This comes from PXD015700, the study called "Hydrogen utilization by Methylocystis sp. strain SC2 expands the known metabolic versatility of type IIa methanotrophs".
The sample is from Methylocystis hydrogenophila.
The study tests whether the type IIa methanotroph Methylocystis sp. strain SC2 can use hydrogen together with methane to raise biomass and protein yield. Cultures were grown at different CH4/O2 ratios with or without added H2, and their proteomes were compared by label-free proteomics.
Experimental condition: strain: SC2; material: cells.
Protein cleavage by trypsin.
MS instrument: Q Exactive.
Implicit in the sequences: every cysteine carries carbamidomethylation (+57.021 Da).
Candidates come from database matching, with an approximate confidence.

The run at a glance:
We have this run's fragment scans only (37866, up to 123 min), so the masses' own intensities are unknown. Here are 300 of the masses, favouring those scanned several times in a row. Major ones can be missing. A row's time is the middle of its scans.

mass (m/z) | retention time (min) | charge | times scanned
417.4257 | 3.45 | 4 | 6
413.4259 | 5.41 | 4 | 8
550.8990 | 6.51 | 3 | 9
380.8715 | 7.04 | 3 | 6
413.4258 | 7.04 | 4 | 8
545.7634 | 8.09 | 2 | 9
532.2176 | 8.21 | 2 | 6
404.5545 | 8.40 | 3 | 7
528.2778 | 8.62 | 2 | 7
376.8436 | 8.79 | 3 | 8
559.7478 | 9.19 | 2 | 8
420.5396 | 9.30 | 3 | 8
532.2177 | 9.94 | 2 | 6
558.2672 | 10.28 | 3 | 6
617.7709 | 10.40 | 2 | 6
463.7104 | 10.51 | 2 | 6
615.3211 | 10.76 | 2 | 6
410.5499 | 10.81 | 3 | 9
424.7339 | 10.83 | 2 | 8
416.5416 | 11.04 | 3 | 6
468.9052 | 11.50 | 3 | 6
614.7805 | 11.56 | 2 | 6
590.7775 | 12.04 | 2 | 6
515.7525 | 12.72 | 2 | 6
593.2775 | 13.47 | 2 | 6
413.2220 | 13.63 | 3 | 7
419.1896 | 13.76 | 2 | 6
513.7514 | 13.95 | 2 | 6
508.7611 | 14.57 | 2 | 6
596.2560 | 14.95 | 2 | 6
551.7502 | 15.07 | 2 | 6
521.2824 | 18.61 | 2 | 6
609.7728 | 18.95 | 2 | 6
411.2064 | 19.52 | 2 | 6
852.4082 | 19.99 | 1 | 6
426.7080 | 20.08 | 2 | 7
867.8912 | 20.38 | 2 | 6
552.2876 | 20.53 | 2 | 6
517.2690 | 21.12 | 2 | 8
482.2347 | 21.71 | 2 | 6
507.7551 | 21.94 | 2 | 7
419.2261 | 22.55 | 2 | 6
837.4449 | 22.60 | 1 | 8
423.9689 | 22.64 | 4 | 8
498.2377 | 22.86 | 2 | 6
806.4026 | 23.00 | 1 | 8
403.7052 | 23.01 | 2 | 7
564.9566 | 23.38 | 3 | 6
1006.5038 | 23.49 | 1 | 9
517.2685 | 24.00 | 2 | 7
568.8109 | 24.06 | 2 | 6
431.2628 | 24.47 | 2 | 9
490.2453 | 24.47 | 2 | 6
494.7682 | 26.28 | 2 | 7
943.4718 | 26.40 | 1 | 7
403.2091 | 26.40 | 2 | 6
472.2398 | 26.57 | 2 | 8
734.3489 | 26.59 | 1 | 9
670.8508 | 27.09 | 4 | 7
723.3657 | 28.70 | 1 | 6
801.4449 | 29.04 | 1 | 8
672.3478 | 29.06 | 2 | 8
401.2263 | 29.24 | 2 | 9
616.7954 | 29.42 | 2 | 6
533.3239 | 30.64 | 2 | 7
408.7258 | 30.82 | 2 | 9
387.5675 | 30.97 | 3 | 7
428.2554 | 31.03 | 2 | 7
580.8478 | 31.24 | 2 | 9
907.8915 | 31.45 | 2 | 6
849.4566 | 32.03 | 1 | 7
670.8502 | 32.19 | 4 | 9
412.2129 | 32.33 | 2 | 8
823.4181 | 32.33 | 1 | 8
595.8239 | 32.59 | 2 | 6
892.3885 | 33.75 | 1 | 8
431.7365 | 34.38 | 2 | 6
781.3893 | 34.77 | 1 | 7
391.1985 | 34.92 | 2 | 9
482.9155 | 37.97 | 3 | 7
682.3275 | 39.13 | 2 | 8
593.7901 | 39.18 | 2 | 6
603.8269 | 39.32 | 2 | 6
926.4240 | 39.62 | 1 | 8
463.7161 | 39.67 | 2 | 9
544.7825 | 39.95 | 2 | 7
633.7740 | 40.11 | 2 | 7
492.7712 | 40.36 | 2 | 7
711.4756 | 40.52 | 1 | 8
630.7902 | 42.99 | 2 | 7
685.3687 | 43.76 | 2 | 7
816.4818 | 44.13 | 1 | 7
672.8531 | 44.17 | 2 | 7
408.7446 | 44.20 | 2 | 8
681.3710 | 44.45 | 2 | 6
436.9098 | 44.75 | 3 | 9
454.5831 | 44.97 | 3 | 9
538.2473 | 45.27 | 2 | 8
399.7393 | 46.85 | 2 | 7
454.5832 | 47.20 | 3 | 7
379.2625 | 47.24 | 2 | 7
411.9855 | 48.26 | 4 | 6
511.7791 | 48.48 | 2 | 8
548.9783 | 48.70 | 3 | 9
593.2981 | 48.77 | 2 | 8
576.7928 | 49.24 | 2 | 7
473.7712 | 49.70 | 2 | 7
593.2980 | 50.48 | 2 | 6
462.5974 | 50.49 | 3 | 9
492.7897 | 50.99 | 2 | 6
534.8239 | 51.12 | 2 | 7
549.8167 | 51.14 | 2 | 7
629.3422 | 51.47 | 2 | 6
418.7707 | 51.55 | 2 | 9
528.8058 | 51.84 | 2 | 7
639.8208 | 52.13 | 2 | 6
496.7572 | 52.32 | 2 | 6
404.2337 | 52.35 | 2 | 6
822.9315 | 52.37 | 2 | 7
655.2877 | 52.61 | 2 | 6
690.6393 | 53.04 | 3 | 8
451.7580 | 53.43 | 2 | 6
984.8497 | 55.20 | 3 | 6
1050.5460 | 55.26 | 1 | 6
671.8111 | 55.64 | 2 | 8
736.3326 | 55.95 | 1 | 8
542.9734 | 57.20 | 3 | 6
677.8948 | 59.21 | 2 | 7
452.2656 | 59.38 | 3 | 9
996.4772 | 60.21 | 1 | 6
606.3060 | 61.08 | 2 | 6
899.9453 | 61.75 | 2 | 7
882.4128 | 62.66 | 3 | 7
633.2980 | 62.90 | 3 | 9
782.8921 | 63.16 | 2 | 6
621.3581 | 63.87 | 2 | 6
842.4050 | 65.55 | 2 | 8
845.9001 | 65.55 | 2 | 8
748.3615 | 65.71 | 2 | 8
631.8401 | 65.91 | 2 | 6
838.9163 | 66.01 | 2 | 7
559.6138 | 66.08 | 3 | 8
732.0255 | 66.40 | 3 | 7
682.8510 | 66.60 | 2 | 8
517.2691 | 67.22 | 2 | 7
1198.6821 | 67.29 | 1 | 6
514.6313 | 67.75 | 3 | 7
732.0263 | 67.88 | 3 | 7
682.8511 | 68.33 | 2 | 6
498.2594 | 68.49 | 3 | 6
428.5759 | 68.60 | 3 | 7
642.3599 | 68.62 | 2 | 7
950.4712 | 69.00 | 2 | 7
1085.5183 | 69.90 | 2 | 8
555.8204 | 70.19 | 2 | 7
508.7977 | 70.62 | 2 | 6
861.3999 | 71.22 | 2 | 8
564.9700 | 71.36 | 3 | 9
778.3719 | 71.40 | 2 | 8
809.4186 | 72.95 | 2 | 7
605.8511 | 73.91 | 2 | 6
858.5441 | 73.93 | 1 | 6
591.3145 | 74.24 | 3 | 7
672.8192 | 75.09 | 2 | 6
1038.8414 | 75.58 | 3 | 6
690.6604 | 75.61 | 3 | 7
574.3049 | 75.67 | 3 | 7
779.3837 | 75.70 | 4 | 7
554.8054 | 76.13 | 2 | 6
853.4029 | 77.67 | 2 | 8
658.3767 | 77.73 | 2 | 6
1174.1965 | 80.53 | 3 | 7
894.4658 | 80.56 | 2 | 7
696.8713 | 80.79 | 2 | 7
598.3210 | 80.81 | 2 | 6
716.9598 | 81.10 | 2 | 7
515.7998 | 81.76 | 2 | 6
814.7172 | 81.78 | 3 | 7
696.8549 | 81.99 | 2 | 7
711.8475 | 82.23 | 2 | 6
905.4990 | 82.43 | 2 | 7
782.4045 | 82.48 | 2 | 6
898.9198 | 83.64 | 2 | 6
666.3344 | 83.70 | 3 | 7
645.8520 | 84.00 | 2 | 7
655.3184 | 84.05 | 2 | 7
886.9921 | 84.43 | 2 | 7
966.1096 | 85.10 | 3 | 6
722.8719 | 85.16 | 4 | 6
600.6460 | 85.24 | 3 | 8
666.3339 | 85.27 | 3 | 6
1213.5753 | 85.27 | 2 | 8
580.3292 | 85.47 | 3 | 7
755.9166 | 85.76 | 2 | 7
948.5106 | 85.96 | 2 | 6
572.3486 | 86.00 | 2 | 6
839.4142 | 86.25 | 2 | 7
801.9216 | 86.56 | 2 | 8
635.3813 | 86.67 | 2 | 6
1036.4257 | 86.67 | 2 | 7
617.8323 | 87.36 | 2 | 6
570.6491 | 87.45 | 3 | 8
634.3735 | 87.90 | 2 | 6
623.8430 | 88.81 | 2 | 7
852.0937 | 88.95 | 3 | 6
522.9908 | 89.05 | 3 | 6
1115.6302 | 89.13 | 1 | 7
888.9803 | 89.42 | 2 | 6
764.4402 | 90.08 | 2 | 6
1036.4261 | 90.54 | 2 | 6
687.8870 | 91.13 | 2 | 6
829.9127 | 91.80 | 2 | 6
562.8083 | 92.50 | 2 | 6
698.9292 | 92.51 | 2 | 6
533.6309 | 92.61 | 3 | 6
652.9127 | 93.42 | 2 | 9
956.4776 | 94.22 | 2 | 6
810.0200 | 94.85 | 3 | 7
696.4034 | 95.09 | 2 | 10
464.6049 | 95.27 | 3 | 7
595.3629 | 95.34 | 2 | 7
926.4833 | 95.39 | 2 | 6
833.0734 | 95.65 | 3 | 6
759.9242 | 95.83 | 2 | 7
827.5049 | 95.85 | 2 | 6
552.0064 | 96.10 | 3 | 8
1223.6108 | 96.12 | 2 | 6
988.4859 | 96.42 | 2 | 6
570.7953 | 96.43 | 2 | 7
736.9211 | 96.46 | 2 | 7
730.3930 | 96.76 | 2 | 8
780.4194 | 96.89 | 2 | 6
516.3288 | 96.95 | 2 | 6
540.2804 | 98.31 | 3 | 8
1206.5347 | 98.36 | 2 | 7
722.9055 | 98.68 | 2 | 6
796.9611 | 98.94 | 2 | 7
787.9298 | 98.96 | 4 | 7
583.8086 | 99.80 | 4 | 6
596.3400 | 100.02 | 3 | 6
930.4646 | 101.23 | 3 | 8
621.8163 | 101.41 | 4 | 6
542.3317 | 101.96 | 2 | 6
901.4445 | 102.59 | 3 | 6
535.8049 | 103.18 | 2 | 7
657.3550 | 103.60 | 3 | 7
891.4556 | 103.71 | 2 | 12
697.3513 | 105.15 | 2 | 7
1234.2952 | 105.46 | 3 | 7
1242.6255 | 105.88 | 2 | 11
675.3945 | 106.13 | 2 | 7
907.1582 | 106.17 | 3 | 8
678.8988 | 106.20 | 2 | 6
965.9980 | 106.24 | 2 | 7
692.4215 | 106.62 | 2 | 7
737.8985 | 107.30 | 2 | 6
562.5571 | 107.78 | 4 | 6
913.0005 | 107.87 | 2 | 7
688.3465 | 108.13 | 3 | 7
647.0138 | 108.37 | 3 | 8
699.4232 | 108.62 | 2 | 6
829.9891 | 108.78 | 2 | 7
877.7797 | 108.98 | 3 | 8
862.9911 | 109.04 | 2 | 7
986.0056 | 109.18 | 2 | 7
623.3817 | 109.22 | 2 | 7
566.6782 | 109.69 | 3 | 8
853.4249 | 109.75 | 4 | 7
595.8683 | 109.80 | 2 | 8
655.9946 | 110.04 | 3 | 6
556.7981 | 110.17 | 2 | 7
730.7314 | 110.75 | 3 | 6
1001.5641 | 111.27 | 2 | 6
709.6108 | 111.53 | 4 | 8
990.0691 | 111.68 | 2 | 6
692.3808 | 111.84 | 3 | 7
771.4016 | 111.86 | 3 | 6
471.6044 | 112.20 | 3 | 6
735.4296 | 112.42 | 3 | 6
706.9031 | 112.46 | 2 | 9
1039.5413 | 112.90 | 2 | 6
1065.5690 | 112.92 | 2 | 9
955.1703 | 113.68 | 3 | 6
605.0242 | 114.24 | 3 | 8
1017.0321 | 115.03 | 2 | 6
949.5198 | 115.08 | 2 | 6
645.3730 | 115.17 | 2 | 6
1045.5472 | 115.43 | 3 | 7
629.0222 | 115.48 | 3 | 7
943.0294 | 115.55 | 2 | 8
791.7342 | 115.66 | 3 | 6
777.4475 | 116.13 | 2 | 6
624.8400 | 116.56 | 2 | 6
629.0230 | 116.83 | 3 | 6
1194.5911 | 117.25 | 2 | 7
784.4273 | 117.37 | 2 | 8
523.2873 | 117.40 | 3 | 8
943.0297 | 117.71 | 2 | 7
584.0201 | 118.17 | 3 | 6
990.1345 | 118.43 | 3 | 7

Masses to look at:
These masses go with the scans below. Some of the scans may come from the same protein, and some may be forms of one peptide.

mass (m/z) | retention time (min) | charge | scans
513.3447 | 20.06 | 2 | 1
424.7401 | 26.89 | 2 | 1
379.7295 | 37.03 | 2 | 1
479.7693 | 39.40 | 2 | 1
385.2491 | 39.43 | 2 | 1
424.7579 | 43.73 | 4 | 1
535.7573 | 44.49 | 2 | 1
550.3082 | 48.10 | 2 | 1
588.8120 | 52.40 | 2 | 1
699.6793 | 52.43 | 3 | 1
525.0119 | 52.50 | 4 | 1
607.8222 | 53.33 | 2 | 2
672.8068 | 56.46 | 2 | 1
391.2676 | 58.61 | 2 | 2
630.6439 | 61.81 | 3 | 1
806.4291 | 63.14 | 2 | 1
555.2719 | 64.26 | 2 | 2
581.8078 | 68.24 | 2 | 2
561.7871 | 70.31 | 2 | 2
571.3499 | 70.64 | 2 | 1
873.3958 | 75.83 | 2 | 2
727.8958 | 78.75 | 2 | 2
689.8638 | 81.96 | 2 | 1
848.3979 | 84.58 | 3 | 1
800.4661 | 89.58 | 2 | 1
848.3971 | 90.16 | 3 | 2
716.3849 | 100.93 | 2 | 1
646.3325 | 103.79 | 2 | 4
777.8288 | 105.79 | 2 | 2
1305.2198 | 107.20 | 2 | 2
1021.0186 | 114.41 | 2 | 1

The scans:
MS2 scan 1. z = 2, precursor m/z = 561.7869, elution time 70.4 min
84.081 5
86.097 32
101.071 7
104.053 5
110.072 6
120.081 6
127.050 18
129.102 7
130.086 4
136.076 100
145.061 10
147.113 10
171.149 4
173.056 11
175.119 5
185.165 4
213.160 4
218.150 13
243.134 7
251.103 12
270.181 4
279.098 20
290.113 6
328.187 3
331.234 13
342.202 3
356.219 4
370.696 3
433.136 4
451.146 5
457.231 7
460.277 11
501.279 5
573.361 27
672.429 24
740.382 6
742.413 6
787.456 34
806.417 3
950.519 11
ID: GDYDVVE(me)LAK (0.55)
Identified fragments: 147.113: y1, 218.150: y2, 331.234: y3, 573.361: y5, 672.429: y6, 787.456: y7, 950.519: y8, 173.056: b2, 451.146: b4, 129.102: y1-H2O, 130.086: y1-NH3, 433.136: b4-H2O, 145.061: a2, 243.134: internal VE(me), 251.103: internal DY-CO, 279.098: internal DY, 328.187: internal E(me)LA, 342.202: internal VVE(me), 356.219: internal VE(me)L, 457.231: internal DVVE(me), 84.081: Imm-K-NH3, 86.097: Imm-L/I, 136.076: Imm-Y

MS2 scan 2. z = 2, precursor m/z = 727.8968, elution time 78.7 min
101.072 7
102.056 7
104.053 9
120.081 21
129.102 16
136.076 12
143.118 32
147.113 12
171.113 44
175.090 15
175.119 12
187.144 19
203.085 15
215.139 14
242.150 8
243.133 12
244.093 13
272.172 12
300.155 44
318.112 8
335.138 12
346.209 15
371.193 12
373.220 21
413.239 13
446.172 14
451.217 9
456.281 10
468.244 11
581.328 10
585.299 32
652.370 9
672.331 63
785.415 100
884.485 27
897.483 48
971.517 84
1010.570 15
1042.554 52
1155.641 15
ID: GLELASVISPDTPR (0.99)
Identified fragments: 175.119: y1, 272.172: y2, 373.220: y3, 585.299: y5, 672.331: y6, 785.415: y7, 884.485: y8, 971.517: y9, 1042.554: y10, 1155.641: y11, 171.113: b2, 300.155: b3, 413.239: b4, 652.370: b7-H2O, 143.118: a2, 215.139: internal LE-CO, 243.133: internal LE, 102.056: Imm-E

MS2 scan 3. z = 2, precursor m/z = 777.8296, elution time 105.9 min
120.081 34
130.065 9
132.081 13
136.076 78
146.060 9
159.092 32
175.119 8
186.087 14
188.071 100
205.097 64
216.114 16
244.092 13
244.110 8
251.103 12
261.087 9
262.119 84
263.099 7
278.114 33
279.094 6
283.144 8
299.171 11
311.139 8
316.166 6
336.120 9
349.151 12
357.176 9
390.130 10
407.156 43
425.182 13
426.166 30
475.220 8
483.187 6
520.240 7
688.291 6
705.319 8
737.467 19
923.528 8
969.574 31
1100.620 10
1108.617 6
ID: YNEIGQYFDYGW (0.99)
Identified fragments: 205.097: y1, 262.119: y2, 425.182: y3, 278.114: b2, 407.156: b3, 520.240: b4, 705.319: b6, 244.110: y2-H2O, 261.087: b2-NH3, 390.130: b3-NH3, 688.291: b6-NH3, 186.087: internal GQ, 244.092: internal NE, 283.144: internal YF-CO, 299.171: internal IGQ, 311.139: internal YF, 336.120: internal DYG, 349.151: internal GQY, 357.176: internal NEI, 426.166: internal YFD, 483.187: internal FDYG, 120.081: Imm-F, 136.076: Imm-Y, 159.092: Imm-W

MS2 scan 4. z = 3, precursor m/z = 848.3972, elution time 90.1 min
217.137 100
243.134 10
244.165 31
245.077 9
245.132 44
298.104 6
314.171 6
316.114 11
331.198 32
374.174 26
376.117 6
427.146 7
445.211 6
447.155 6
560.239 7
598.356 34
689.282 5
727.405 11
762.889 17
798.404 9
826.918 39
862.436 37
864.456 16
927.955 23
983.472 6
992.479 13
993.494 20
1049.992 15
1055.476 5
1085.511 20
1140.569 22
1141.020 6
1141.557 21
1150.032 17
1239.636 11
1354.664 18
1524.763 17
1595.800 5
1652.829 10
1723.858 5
ID: MLEADEMAGAGLDVFEHEPAVSPK (0.99)
Identified fragments: 244.165: y2, 331.198: y3, 598.356: y6, 727.405: y7, 864.456: y8, 993.494: y9, 1140.569: y10, 1239.636: y11, 1354.664: y12, 1524.763: y14, 762.889: y14^2, 1595.800: y15, 798.404: y15^2, 1652.829: y16, 826.918: y16^2, 1723.858: y17, 862.436: y17^2, 927.955: y18^2, 992.479: y19^2, 1049.992: y20^2, 1085.511: y21^2, 1150.032: y22^2, 245.132: b2, 374.174: b3, 445.211: b4, 560.239: b5, 689.282: b6, 314.171: y3-NH3, 983.472: y19-H2O^2, 1141.020: y22-H2O^2, 217.137: a2, 243.134: internal LE, 245.077: internal DE, 298.104: internal EAD-H2O, 316.114: internal EAD, 376.117: internal DEM, 447.155: internal ADEM

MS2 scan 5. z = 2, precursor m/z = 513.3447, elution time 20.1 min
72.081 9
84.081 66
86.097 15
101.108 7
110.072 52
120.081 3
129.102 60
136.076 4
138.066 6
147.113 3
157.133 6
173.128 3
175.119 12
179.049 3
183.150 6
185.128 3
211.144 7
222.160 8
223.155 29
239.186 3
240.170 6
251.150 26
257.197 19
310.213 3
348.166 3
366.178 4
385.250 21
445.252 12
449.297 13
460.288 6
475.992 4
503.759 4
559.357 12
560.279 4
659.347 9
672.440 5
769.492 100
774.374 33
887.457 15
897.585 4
ID: KKPLVVVSR (0.99)
Identified fragments: 175.119: y1, 460.288: y4, 559.357: y5, 672.440: y6, 769.492: y7, 385.250: y7^2, 897.585: y8, 449.297: y8^2, 257.197: b2, 239.186: b2-H2O, 240.170: b2-NH3, 101.108: a1, 310.213: internal PLV, 72.081: Imm-V, 84.081: Imm-K-NH3, 86.097: Imm-L/I

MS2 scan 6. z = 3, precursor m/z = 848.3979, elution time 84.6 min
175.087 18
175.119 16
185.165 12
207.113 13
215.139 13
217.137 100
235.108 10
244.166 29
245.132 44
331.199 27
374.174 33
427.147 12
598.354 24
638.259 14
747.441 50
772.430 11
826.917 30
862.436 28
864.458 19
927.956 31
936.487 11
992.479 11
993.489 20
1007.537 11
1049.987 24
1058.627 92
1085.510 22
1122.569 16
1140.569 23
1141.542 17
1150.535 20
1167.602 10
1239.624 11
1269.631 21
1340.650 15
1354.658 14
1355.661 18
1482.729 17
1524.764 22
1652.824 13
Same precursor as scan 4, but 5 min earlier. The peaks in common include scan 4's y14, y16, y16^2, y17^2, y18^2, y19^2, y20^2 and y21^2.
ID: MLEADEMAGAGLDVFEHEPAVSPK (0.99)
Identified fragments: 244.166: y2, 331.199: y3, 598.354: y6, 864.458: y8, 993.489: y9, 1140.569: y10, 1239.624: y11, 1354.658: y12, 1524.764: y14, 1652.824: y16, 826.917: y16^2, 862.436: y17^2, 927.956: y18^2, 992.479: y19^2, 1049.987: y20^2, 1085.510: y21^2, 245.132: b2, 374.174: b3, 1122.569: y10-H2O, 217.137: a2, 1355.661: y12 13C

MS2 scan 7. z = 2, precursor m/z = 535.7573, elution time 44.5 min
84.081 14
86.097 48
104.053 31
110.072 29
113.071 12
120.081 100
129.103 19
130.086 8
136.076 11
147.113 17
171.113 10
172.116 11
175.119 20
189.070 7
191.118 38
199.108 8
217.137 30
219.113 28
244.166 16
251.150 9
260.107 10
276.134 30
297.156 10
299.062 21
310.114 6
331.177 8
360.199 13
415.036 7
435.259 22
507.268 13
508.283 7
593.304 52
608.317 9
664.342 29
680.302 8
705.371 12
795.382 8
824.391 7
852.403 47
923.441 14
ID: FAGMAPSAYR (0.99)
Identified fragments: 175.119: y1, 593.304: y5, 297.156: y5^2, 664.342: y6, 795.382: y7, 852.403: y8, 923.441: y9, 219.113: b2, 276.134: b3, 191.118: a2, 189.070: internal GM, 260.107: internal AGM, 104.053: Imm-M, 120.081: Imm-F, 136.076: Imm-Y

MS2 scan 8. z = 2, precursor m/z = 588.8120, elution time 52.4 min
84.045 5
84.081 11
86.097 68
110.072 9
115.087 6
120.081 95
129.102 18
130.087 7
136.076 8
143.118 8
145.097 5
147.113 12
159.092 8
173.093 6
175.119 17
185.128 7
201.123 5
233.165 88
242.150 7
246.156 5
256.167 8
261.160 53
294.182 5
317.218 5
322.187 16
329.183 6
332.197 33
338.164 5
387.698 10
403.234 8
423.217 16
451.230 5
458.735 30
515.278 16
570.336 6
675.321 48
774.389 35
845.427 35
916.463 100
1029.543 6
ID: FLAAVSHEFR (0.99)
Identified fragments: 175.119: y1, 322.187: y2, 451.230: y3, 675.321: y5, 338.164: y5^2, 774.389: y6, 387.698: y6^2, 845.427: y7, 423.217: y7^2, 916.463: y8, 458.735: y8^2, 1029.543: y9, 515.278: y9^2, 261.160: b2, 332.197: b3, 403.234: b4, 233.165: a2, 185.128: internal LA, 242.150: internal AAV, 256.167: internal LAA, 329.183: internal AAVS, 84.045: Imm-E-H2O, 86.097: Imm-L/I, 110.072: Imm-H, 120.081: Imm-F

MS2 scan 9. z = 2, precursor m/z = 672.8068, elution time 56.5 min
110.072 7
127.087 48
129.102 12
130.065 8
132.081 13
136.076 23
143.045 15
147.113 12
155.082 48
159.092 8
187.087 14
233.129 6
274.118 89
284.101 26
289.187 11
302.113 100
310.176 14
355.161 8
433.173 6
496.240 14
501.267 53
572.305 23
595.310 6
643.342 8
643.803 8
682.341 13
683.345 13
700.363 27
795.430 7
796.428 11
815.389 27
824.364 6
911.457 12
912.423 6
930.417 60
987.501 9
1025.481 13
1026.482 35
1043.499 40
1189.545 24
ID: DWLDDGAAPDAAK (0.99)
Identified fragments: 147.113: y1, 289.187: y3, 501.267: y5, 572.305: y6, 643.342: y7, 700.363: y8, 815.389: y9, 930.417: y10, 1043.499: y11, 302.113: b2, 129.102: y1-H2O, 1025.481: y11-H2O, 1026.482: y11-NH3, 284.101: b2-H2O, 274.118: a2, 355.161: internal AAPD, 159.092: Imm-W
Probably co-isolated: GPYDDLSVGEYK/2 at m/z 671.81, with 155.082: b2, 310.176: y2, 433.173: b4, 496.240: y4, 595.310: y5, 682.341: y6, 795.430: y7

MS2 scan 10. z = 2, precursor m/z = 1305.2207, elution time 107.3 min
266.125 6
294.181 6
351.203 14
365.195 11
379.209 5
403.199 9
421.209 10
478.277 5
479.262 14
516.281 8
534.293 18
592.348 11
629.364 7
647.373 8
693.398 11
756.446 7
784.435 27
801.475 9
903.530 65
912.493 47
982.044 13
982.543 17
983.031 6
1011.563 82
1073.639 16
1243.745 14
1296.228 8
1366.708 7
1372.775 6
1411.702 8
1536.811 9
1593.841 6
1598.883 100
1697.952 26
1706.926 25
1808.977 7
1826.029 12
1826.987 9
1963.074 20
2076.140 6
ID: TATFIIHQVPEEGIGLPLTLQGFK (0.99)
Identified fragments: 294.181: y2, 351.203: y3, 479.262: y4, 592.348: y5, 693.398: y6, 903.530: y8, 1073.639: y10, 1243.745: y12, 1372.775: y13, 1598.883: y15, 1697.952: y16, 1826.029: y17, 1963.074: y18, 982.044: y18^2, 2076.140: y19, 421.209: b4, 534.293: b5, 647.373: b6, 784.435: b7, 912.493: b8, 1011.563: b9, 1366.708: b12, 1536.811: b14, 1593.841: b15, 1706.926: b16, 1808.977: y17-NH3, 403.199: b4-H2O, 516.281: b5-H2O, 629.364: b6-H2O, 756.446: a7, 1296.228: prec-H2O^2, 266.125: internal HQ, 365.195: internal HQV, 379.209: internal IHQ, 478.277: internal IHQV, 982.543: y18^2 13C

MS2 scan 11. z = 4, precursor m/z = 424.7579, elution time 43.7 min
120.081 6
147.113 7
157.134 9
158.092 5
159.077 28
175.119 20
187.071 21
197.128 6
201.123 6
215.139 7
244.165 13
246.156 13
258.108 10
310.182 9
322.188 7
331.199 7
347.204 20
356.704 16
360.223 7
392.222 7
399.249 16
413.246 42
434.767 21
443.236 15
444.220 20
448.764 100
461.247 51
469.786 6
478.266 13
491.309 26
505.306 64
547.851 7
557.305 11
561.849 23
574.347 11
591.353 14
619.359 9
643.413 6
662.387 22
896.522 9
ID: LAHLRPHAILINTAR (0.99)
Identified fragments: 175.119: y1, 246.156: y2, 347.204: y3, 461.247: y4, 322.188: b3, 413.246: b7^2, 896.522: b8, 448.764: b8^2, 505.306: b9^2, 561.849: b10^2, 158.092: y1-NH3, 443.236: y4-H2O, 444.220: y4-NH3, 557.305: y5-NH3, 574.347: b5-NH3, 157.134: a2

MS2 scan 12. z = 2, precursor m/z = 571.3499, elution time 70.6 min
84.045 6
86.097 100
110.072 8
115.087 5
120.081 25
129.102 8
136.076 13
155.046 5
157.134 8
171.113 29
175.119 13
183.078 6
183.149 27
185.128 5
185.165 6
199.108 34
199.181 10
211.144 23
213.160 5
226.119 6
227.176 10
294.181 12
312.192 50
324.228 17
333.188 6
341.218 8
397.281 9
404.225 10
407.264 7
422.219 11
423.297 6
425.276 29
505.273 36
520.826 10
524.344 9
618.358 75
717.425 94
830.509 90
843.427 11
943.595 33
ID: TPILVLTASAR (0.99)
Identified fragments: 175.119: y1, 333.188: y3, 404.225: y4, 505.273: y5, 618.358: y6, 717.425: y7, 830.509: y8, 943.595: y9, 520.826: y10^2, 199.108: b2, 312.192: b3, 425.276: b4, 524.344: b5, 294.181: b3-H2O, 407.264: b4-H2O, 171.113: a2, 397.281: a4, 183.149: internal PI-CO, 185.165: internal LV-CO, 199.181: internal IL-CO, 211.144: internal PI, 213.160: internal LV, 227.176: internal IL, 324.228: internal PIL, 423.297: internal PILV, 86.097: Imm-L/I

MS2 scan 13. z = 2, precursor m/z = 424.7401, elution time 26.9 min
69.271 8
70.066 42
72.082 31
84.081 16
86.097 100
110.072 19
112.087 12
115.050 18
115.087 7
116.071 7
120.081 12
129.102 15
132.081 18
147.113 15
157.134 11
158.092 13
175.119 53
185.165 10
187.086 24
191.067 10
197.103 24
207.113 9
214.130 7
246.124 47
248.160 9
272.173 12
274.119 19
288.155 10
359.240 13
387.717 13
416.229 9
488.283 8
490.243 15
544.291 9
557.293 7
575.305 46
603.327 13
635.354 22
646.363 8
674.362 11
ID: GRFEIAR (0.99)
Identified fragments: 175.119: y1, 359.240: y3, 488.283: y4, 635.354: y5, 214.130: b2, 490.243: b4, 603.327: b5, 674.362: b6, 158.092: y1-NH3, 387.717: y6-NH3^2, 197.103: b2-NH3, 646.363: a6, 416.229: prec-NH3^2, 86.097: Imm-L/I, 112.087: Imm-R-NH3, 120.081: Imm-F

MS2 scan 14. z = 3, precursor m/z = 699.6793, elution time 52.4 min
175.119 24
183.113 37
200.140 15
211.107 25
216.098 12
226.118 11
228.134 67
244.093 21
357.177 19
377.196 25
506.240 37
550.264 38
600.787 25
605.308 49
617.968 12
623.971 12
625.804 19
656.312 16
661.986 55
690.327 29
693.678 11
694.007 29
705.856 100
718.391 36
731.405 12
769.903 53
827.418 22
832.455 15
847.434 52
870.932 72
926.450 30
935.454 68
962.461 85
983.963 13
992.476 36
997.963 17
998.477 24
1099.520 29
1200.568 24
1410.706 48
ID: LNESDKPLTHDELVEAMR (0.99)
Identified fragments: 175.119: y1, 377.196: y3, 506.240: y4, 605.308: y5, 718.391: y6, 847.434: y7, 962.461: y8, 1099.520: y9, 550.264: y9^2, 1200.568: y10, 600.787: y10^2, 1410.706: y12, 705.856: y12^2, 769.903: y13^2, 827.418: y14^2, 870.932: y15^2, 935.454: y16^2, 623.971: y16^3, 992.476: y17^2, 661.986: y17^3, 228.134: b2, 357.177: b3, 625.804: b11^2, 690.327: b12^2, 926.450: y16-H2O^2, 983.963: y17-NH3^2, 211.107: b2-NH3, 200.140: a2, 693.678: prec-H2O^3, 694.007: prec-NH3^3, 216.098: internal NE-CO, 244.093: internal NE

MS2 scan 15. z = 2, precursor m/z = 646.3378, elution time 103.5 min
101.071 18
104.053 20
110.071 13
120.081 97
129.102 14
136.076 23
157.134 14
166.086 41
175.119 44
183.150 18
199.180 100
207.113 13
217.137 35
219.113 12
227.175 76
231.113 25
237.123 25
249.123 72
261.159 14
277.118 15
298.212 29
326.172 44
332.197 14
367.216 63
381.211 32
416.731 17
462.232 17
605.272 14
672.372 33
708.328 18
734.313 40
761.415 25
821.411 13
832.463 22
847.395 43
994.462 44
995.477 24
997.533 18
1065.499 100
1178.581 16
ID: LLAFLEEWDR (0.99)
Identified fragments: 175.119: y1, 605.272: y4, 734.313: y5, 847.395: y6, 994.462: y7, 1065.499: y8, 1178.581: y9, 227.175: b2, 298.212: b3, 199.180: a2, 219.113: internal AF, 261.159: internal FL, 332.197: internal LAF, 120.081: Imm-F

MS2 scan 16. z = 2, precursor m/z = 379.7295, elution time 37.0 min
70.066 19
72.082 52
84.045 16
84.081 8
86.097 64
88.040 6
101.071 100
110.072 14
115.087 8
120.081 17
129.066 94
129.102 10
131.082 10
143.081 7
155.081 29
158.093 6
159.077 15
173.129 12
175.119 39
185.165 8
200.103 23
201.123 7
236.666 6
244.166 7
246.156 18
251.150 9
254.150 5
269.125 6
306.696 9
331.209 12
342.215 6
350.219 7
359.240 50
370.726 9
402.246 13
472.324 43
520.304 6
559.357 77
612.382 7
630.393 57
ID: QASLLAR (0.99)
Identified fragments: 175.119: y1, 246.156: y2, 359.240: y3, 472.324: y4, 236.666: y4^2, 559.357: y5, 630.393: y6, 200.103: b2, 158.093: y1-NH3, 342.215: y3-NH3, 612.382: y6-H2O, 306.696: y6-H2O^2, 269.125: b3-H2O, 101.071: a1, 370.726: prec-H2O^2, 131.082: internal AS-CO, 159.077: internal AS, 173.129: internal SL-CO, 201.123: internal SL, 84.045: Imm-Q-NH3, 86.097: Imm-L/I

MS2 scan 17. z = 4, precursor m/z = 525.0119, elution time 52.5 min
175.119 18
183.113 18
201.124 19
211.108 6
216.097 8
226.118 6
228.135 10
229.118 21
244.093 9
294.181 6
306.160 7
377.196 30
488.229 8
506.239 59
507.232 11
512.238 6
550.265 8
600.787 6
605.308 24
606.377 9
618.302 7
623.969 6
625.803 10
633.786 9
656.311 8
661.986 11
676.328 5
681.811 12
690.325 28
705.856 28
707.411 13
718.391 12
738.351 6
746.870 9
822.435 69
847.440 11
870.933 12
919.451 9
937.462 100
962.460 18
The same neutral mass as scan 14, at another charge and at about the same time. Recurring here: scan 14's y7, y8, y9^2, y10^2, y12^2, y15^2, y16^3 and y17^3.
ID: LNESDKPLTHDELVEAMR (0.99)
Identified fragments: 175.119: y1, 306.160: y2, 377.196: y3, 506.239: y4, 605.308: y5, 718.391: y6, 847.440: y7, 962.460: y8, 550.265: y9^2, 600.787: y10^2, 705.856: y12^2, 870.933: y15^2, 623.969: y16^3, 661.986: y17^3, 228.135: b2, 625.803: b11^2, 690.325: b12^2, 746.870: b13^2, 488.229: y4-H2O, 211.108: b2-NH3, 681.811: b12-NH3^2, 738.351: b13-NH3^2, 201.124: internal VE-CO, 216.097: internal NE-CO, 229.118: internal VE, 244.093: internal NE

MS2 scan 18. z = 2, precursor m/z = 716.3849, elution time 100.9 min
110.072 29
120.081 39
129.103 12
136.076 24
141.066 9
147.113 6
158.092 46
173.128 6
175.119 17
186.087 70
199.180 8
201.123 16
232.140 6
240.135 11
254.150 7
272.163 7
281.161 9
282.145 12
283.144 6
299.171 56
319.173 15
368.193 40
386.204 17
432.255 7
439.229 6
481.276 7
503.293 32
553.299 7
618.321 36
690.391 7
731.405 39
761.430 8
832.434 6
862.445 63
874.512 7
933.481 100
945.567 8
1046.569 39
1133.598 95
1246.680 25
ID: NALSLAMIDALSGR (0.99)
Identified fragments: 175.119: y1, 232.140: y2, 319.173: y3, 432.255: y4, 503.293: y5, 618.321: y6, 731.405: y7, 862.445: y8, 933.481: y9, 1046.569: y10, 1133.598: y11, 1246.680: y12, 186.087: b2, 299.171: b3, 386.204: b4, 281.161: b3-H2O, 282.145: b3-NH3, 368.193: b4-H2O, 481.276: b5-H2O, 553.299: b6-NH3, 158.092: a2, 173.128: internal LS-CO, 201.123: internal LS, 254.150: internal ALS-H2O, 272.163: internal ALS

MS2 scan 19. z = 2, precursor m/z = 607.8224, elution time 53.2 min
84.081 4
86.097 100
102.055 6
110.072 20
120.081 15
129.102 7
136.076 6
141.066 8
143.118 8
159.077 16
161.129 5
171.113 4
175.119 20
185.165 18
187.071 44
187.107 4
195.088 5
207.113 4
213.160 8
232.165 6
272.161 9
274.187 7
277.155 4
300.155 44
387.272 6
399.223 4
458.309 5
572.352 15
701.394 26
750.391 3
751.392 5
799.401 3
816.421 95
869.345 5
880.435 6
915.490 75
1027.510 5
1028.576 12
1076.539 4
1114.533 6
ID: GEIVDENALVR (0.99)
Identified fragments: 175.119: y1, 274.187: y2, 387.272: y3, 458.309: y4, 572.352: y5, 701.394: y6, 816.421: y7, 915.490: y8, 1028.576: y9, 187.071: b2, 300.155: b3, 399.223: b4, 799.401: y7-NH3, 159.077: a2, 272.161: a3, 185.165: internal IV-CO, 213.160: internal IV, 86.097: Imm-L/I, 102.055: Imm-E

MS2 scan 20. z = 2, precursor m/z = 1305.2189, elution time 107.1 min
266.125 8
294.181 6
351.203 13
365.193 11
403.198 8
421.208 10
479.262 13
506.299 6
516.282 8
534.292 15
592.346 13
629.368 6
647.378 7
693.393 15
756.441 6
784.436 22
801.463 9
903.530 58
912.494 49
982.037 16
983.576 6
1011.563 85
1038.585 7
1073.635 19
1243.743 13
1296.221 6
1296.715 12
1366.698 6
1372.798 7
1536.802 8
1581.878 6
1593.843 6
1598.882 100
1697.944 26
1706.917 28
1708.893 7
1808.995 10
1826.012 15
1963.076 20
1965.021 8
The same precursor as scan 10 and at about the same time. Recurring here: scan 10's y8, y10, y12, y15, y16, y17, y18 and y18^2.
ID: TATFIIHQVPEEGIGLPLTLQGFK (0.99)
Identified fragments: 294.181: y2, 351.203: y3, 479.262: y4, 592.346: y5, 693.393: y6, 903.530: y8, 1073.635: y10, 1243.743: y12, 1598.882: y15, 1697.944: y16, 1826.012: y17, 1963.076: y18, 982.037: y18^2, 1038.585: y19^2, 421.208: b4, 534.292: b5, 647.378: b6, 784.436: b7, 912.494: b8, 1011.563: b9, 1366.698: b12, 1536.802: b14, 1706.917: b16, 1808.995: y17-NH3, 403.198: b4-H2O, 516.282: b5-H2O, 629.368: b6-H2O, 506.299: a5, 756.441: a7, 1296.221: prec-H2O^2, 1296.715: prec-NH3^2, 266.125: internal HQ, 365.193: internal HQV

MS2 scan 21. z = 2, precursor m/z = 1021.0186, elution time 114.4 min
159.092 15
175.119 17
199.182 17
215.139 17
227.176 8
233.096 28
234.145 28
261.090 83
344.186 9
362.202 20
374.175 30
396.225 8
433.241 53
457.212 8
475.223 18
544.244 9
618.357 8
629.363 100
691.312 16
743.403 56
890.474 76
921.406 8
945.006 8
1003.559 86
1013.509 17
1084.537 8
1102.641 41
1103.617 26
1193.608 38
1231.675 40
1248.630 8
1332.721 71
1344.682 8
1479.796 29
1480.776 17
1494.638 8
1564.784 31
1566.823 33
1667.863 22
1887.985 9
ID: MELTSFSE(me)VLFNPVAQSK (0.70)
Identified fragments: 234.145: y2, 362.202: y3, 433.241: y4, 629.363: y6, 743.403: y7, 890.474: y8, 1003.559: y9, 1102.641: y10, 1332.721: y12, 1479.796: y13, 1566.823: y14, 1667.863: y15, 261.090: b2, 374.175: b3, 475.223: b4, 457.212: b4-H2O, 544.244: b5-H2O, 691.312: b6-H2O, 921.406: b8-H2O, 233.096: a2, 215.139: internal LT, 396.225: internal PVAQ

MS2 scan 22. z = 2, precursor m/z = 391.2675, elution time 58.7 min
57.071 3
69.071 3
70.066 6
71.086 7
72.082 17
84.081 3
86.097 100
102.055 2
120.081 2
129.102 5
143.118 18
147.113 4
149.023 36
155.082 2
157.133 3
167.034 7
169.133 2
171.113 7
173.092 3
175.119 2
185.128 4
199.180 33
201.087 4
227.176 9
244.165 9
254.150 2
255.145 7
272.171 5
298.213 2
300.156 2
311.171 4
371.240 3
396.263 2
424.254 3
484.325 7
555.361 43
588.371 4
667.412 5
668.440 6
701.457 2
ID: IIALVPR (0.50) or LLALVPR (0.50)
These differ only by I and L, which have the same mass.
Identified fragments, taking the likeliest candidate: 175.119: y1, 272.171: y2, 371.240: y3, 484.325: y4, 555.361: y5, 668.440: y6, 227.176: b2, 298.213: b3, 255.145: y2-NH3, 199.180: a2, 157.133: internal IA-CO, 185.128: internal IA, 70.066: Imm-P, 72.082: Imm-V, 86.097: Imm-L/I

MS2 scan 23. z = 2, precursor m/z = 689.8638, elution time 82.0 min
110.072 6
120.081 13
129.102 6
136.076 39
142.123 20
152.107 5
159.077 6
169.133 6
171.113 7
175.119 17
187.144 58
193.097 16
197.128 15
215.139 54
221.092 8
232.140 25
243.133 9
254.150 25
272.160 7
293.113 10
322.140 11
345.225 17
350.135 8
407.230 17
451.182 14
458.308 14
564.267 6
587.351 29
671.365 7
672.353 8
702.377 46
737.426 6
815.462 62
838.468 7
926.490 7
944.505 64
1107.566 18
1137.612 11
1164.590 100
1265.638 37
ID: ITGYELDEIIGR (0.99)
Identified fragments: 175.119: y1, 232.140: y2, 345.225: y3, 458.308: y4, 587.351: y5, 702.377: y6, 815.462: y7, 944.505: y8, 1107.566: y9, 1164.590: y10, 1265.638: y11, 215.139: b2, 272.160: b3, 564.267: b5, 926.490: y8-H2O, 197.128: b2-H2O, 254.150: b3-H2O, 187.144: a2, 159.077: internal TG, 171.113: internal IG, 193.097: internal GY-CO, 221.092: internal GY, 243.133: internal EL, 293.113: internal YE, 322.140: internal TGY, 350.135: internal GYE, 451.182: internal TGYE, 136.076: Imm-Y

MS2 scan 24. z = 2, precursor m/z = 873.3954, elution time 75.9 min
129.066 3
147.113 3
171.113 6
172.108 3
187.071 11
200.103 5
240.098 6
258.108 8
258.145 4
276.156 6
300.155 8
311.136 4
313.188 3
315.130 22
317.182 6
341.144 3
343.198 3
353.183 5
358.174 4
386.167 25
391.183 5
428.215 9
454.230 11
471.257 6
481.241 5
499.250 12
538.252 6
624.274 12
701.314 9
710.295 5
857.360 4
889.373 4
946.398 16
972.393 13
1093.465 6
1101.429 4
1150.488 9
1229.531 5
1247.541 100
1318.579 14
ID: IGEQAPGFGGMYFDEK (0.99)
Identified fragments: 147.113: y1, 276.156: y2, 391.183: y3, 538.252: y4, 701.314: y5, 889.373: y7, 946.398: y8, 1093.465: y9, 1150.488: y10, 1247.541: y11, 624.274: y11^2, 1318.579: y12, 171.113: b2, 300.155: b3, 428.215: b4, 499.250: b5, 258.145: y2-H2O, 1229.531: y11-H2O, 481.241: b5-H2O, 471.257: a5, 172.108: internal QA-CO, 187.071: internal GE, 200.103: internal QA, 240.098: internal EQ-H2O, 258.108: internal EQ, 315.130: internal GEQ, 386.167: internal GEQA

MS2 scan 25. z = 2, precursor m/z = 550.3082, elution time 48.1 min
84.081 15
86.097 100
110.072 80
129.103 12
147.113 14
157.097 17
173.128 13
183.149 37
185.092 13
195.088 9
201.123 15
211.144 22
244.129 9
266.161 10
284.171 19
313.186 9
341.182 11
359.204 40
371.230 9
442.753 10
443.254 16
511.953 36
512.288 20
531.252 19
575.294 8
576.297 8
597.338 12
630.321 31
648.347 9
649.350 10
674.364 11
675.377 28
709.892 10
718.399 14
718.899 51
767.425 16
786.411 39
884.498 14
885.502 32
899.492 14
ID: VTIGVVGDPSR (0.99)
Identified fragments: 359.204: y3, 531.252: y5, 630.321: y6, 786.411: y8, 899.492: y9, 201.123: b2, 371.230: b4, 173.128: a2, 313.186: internal GVVG, 86.097: Imm-L/I

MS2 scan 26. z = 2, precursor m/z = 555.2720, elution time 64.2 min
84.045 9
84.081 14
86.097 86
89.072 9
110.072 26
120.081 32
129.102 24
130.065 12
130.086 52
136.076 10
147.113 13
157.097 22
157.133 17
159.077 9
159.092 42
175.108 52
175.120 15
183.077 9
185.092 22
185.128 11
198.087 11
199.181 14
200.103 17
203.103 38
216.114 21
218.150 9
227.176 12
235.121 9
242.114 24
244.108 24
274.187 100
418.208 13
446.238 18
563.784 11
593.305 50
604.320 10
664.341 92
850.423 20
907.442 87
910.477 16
ID: TTGWAFGDVR (0.99)
Identified fragments: 175.120: y1, 274.187: y2, 446.238: y4, 593.305: y5, 664.341: y6, 850.423: y7, 907.442: y8, 203.103: b2, 185.092: b2-H2O, 242.114: b3-H2O, 175.108: a2, 159.077: internal TG, 216.114: internal GW-CO, 244.108: internal GW, 120.081: Imm-F, 159.092: Imm-W

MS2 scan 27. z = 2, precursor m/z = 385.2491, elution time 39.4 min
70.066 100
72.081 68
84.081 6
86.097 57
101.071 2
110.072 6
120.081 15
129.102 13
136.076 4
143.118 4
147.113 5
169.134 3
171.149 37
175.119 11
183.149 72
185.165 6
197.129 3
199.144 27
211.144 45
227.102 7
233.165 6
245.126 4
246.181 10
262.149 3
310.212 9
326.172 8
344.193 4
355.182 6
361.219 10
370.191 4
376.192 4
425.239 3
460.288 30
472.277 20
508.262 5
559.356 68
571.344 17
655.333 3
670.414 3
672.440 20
Compared with scan 5, this peptide measures about 256.19 Da lighter. Recurring here: scan 5's y1, y4, y5 and y6.
ID: PLVVVSR (0.99)
Identified fragments: 175.119: y1, 262.149: y2, 361.219: y3, 460.288: y4, 559.356: y5, 672.440: y6, 211.144: b2, 310.212: b3, 245.126: y2-NH3, 344.193: y3-NH3, 183.149: a2, 171.149: internal VV-CO, 199.144: internal VV, 70.066: Imm-P, 72.081: Imm-V, 86.097: Imm-L/I

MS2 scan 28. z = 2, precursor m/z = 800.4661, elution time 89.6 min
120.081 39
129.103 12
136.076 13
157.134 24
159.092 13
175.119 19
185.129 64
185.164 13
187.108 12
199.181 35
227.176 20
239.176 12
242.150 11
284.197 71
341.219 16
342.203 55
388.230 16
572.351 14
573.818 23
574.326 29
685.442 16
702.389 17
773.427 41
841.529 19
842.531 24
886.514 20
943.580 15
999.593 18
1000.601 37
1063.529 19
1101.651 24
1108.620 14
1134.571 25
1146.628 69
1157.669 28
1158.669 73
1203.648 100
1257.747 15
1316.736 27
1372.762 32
ID: ILDVGTGTGVLAIAAAR picked at isotope +2 (0.99)
Identified fragments: 175.119: y1, 388.230: y4, 572.351: y6, 685.442: y7, 841.529: y9, 999.593: y11, 1157.669: y13, 227.176: b2, 342.203: b3, 199.181: a2, 284.197: internal VLA, 341.219: internal GVLA, 842.531: y9 13C, 1000.601: y11 13C, 1158.669: y13 13C

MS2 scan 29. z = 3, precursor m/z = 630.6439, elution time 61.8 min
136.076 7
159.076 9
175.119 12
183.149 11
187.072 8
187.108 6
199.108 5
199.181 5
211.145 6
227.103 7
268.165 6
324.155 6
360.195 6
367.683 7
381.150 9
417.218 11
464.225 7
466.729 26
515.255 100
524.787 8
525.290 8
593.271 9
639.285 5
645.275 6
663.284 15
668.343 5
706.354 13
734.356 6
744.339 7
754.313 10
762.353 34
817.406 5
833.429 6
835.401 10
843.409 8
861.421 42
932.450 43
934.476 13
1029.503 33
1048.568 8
ID: EGGHPNAVVPPELEASMR (0.99)
Identified fragments: 175.119: y1, 464.225: y4, 593.271: y5, 706.354: y6, 835.401: y7, 932.450: y8, 466.729: y8^2, 1029.503: y9, 515.255: y9^2, 187.072: b2, 381.150: b4, 663.284: b7, 762.353: b8, 861.421: b9, 645.275: b7-H2O, 744.339: b8-H2O, 843.409: b9-H2O, 159.076: a2, 734.356: a8, 833.429: a9, 199.108: internal PE-CO, 227.103: internal PE, 324.155: internal PPE

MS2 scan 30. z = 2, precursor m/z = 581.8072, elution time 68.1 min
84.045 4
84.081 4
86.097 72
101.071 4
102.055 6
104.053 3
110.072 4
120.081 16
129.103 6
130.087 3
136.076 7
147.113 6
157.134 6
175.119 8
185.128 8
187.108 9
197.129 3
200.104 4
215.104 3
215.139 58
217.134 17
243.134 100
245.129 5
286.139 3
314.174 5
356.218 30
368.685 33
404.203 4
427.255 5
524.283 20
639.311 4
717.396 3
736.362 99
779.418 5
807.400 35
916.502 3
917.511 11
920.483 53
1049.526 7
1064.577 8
ID: IELAPDFTTR (0.99)
Identified fragments: 175.119: y1, 524.283: y4, 639.311: y5, 736.362: y6, 368.685: y6^2, 807.400: y7, 404.203: y7^2, 920.483: y8, 1049.526: y9, 243.134: b2, 356.218: b3, 427.255: b4, 215.139: a2, 157.134: internal LA-CO, 185.128: internal LA, 314.174: internal ELA, 84.045: Imm-E-H2O, 86.097: Imm-L/I, 102.055: Imm-E, 120.081: Imm-F

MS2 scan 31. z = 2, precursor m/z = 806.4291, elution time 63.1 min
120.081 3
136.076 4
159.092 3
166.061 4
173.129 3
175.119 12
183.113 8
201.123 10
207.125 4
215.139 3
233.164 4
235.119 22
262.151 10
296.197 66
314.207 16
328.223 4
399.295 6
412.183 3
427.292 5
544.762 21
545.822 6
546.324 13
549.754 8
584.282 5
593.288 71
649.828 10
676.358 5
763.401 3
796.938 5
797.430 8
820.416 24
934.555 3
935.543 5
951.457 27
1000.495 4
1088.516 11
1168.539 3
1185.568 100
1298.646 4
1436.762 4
ID: VTLLPHM(ox)GSATIE(me)GR (0.35)
Identified fragments: 175.119: y1, 951.457: y9, 1088.516: y10, 544.762: y10^2, 1185.568: y11, 593.288: y11^2, 1298.646: y12, 649.828: y12^2, 201.123: b2, 314.207: b3, 427.292: b4, 1168.539: y11-NH3, 584.282: y11-H2O^2, 183.113: b2-H2O, 296.197: b3-H2O, 173.129: a2, 399.295: a4, 797.430: prec-H2O^2, 207.125: internal PH-CO, 215.139: internal TL, 235.119: internal PH, 328.223: internal TLL

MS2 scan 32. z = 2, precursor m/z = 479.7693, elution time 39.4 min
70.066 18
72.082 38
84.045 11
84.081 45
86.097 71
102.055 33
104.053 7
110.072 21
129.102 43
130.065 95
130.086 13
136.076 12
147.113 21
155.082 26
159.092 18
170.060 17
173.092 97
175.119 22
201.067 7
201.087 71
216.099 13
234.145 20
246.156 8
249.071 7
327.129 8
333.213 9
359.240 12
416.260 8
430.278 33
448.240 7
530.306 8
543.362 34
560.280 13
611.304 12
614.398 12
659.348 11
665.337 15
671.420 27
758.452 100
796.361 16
ID: AESGALALAR (0.99)
Identified fragments: 175.119: y1, 246.156: y2, 359.240: y3, 430.278: y4, 543.362: y5, 614.398: y6, 671.420: y7, 758.452: y8, 201.087: b2, 327.129: b4-H2O, 173.092: a2, 216.099: internal SGA, 84.045: Imm-E-H2O, 86.097: Imm-L/I, 102.055: Imm-E

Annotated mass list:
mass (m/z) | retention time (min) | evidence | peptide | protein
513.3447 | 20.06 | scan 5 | KKPLVVVSR | D-glycerate dehydrogenase (A0A3G8M9F1)
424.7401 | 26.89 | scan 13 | GRFEIAR | Protease (A0A3G8M367)
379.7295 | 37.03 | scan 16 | QASLLAR | a variant or close relative of histidine kinase (A0ABX6EJB6)
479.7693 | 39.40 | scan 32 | AESGALALAR | histidine kinase (A0ABX6EJB6)
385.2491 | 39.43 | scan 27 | PLVVVSR | D-glycerate dehydrogenase (A0A3G8M9F1)
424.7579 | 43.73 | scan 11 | LAHLRPHAILINTAR | D-glycerate dehydrogenase (A0A3G8M9F1)
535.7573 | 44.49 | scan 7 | FAGMAPSAYR | Helix-turn-helix domain-containing protein (A0ABX6EDK0)
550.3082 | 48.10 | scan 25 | VTIGVVGDPSR | Protease (A0A3G8M367)
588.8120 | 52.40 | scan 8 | FLAAVSHEFR | histidine kinase (A0ABX6EJB6)
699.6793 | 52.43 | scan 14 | LNESDKPLTHDELVEAMR | D-glycerate dehydrogenase (A0A3G8M9F1)
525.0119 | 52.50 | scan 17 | LNESDKPLTHDELVEAMR | D-glycerate dehydrogenase (A0A3G8M9F1)
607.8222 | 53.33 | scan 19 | GEIVDENALVR | D-glycerate dehydrogenase (A0A3G8M9F1)
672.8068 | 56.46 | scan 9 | DWLDDGAAPDAAK | Cellulose-binding protein (A0A3G8M8A8)
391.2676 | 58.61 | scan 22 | IIALVPR (I or L uncertain) | cyc
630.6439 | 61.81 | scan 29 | EGGHPNAVVPPELEASMR | Cytochrome bd-I ubiquinol oxidase subunit CydA (A0A3G8M7P5)
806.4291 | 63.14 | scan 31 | VTLLPHM(ox)GSATIE(me)GR (only a guess) | D-glycerate dehydrogenase (A0A3G8M9F1), if the peptide is right
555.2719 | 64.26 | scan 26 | TTGWAFGDVR | Protease (A0A3G8M367)
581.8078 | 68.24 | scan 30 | IELAPDFTTR | cyc
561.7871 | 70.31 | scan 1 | GDYDVVE(me)LAK (uncertain) | Protease (A0A3G8M367), if the peptide is right
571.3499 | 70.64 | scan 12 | TPILVLTASAR | histidine kinase (A0ABX6EJB6)
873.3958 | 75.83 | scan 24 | IGEQAPGFGGMYFDEK | Protease (A0A3G8M367)
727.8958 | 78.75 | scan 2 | GLELASVISPDTPR | histidine kinase (A0ABX6EJB6)
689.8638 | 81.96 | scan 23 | ITGYELDEIIGR | Helix-turn-helix domain-containing protein (A0ABX6EDK0)
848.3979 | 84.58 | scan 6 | MLEADEMAGAGLDVFEHEPAVSPK | D-glycerate dehydrogenase (A0A3G8M9F1)
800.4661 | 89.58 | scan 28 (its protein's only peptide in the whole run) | ILDVGTGTGVLAIAAAR picked at isotope +2 | prmA (rests on one peptide)
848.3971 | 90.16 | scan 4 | MLEADEMAGAGLDVFEHEPAVSPK | D-glycerate dehydrogenase (A0A3G8M9F1)
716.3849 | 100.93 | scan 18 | NALSLAMIDALSGR | Enoyl-CoA hydratase domain-containing protein 3, mitochondrial (A0A3G8M616)
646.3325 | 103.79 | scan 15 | LLAFLEEWDR | Protein tyrosine phosphatase (A0ABX6EI02)
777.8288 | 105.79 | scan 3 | YNEIGQYFDYGW | Cellulose-binding protein (A0A3G8M8A8)
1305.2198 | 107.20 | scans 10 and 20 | TATFIIHQVPEEGIGLPLTLQGFK | Invasion associated locus B family protein (A0A3G8M416)
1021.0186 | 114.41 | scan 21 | MELTSFSE(me)VLFNPVAQSK (uncertain) | Cytochrome bd-I ubiquinol oxidase subunit CydA (A0A3G8M7P5), if the peptide is right

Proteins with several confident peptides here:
- Scans 2, 8, 12, 16 and 32: 5 peptides of histidine kinase (F7D13_12965, A0ABX6EJB6, Methylocystis rosea) or of its close relatives.
- Scans 3 and 9: 2 peptides of Cellulose-binding protein (EHO51_10005, A0A3G8M8A8, Methylocystis rosea). These scans cover residues 58-70 and 98-109 of its 109 residues.
- Scans 4, 5, 6, 11, 14, 17, 19 and 27: 6 peptides of D-glycerate dehydrogenase (EHO51_13890, A0A3G8M9F1, Methylocystis rosea). These scans cover residues 4-12, 30-47 and 229-278 of its 331 residues. Scan 31 may belong here too.
- Scans 7 and 23: 2 peptides of Helix-turn-helix domain-containing protein (F7D13_02325, A0ABX6EDK0, Methylocystis rosea). These scans cover residues 318-327 and 387-398 of its 488 residues.
- Scans 13, 24, 25 and 26: 4 peptides of Protease (EHO51_00630, A0A3G8M367, Methylocystis rosea). These scans cover residues 83-98, 190-200, 337-343 and 381-390 of its 528 residues. Scan 1 may belong here too.
- Scans 22 and 30: 2 peptides of Cytochrome P450 (cyc, A0A9W6LQL1, Methylocystis echinoides). These scans cover residues 114-120 and 432-441 of its 453 residues.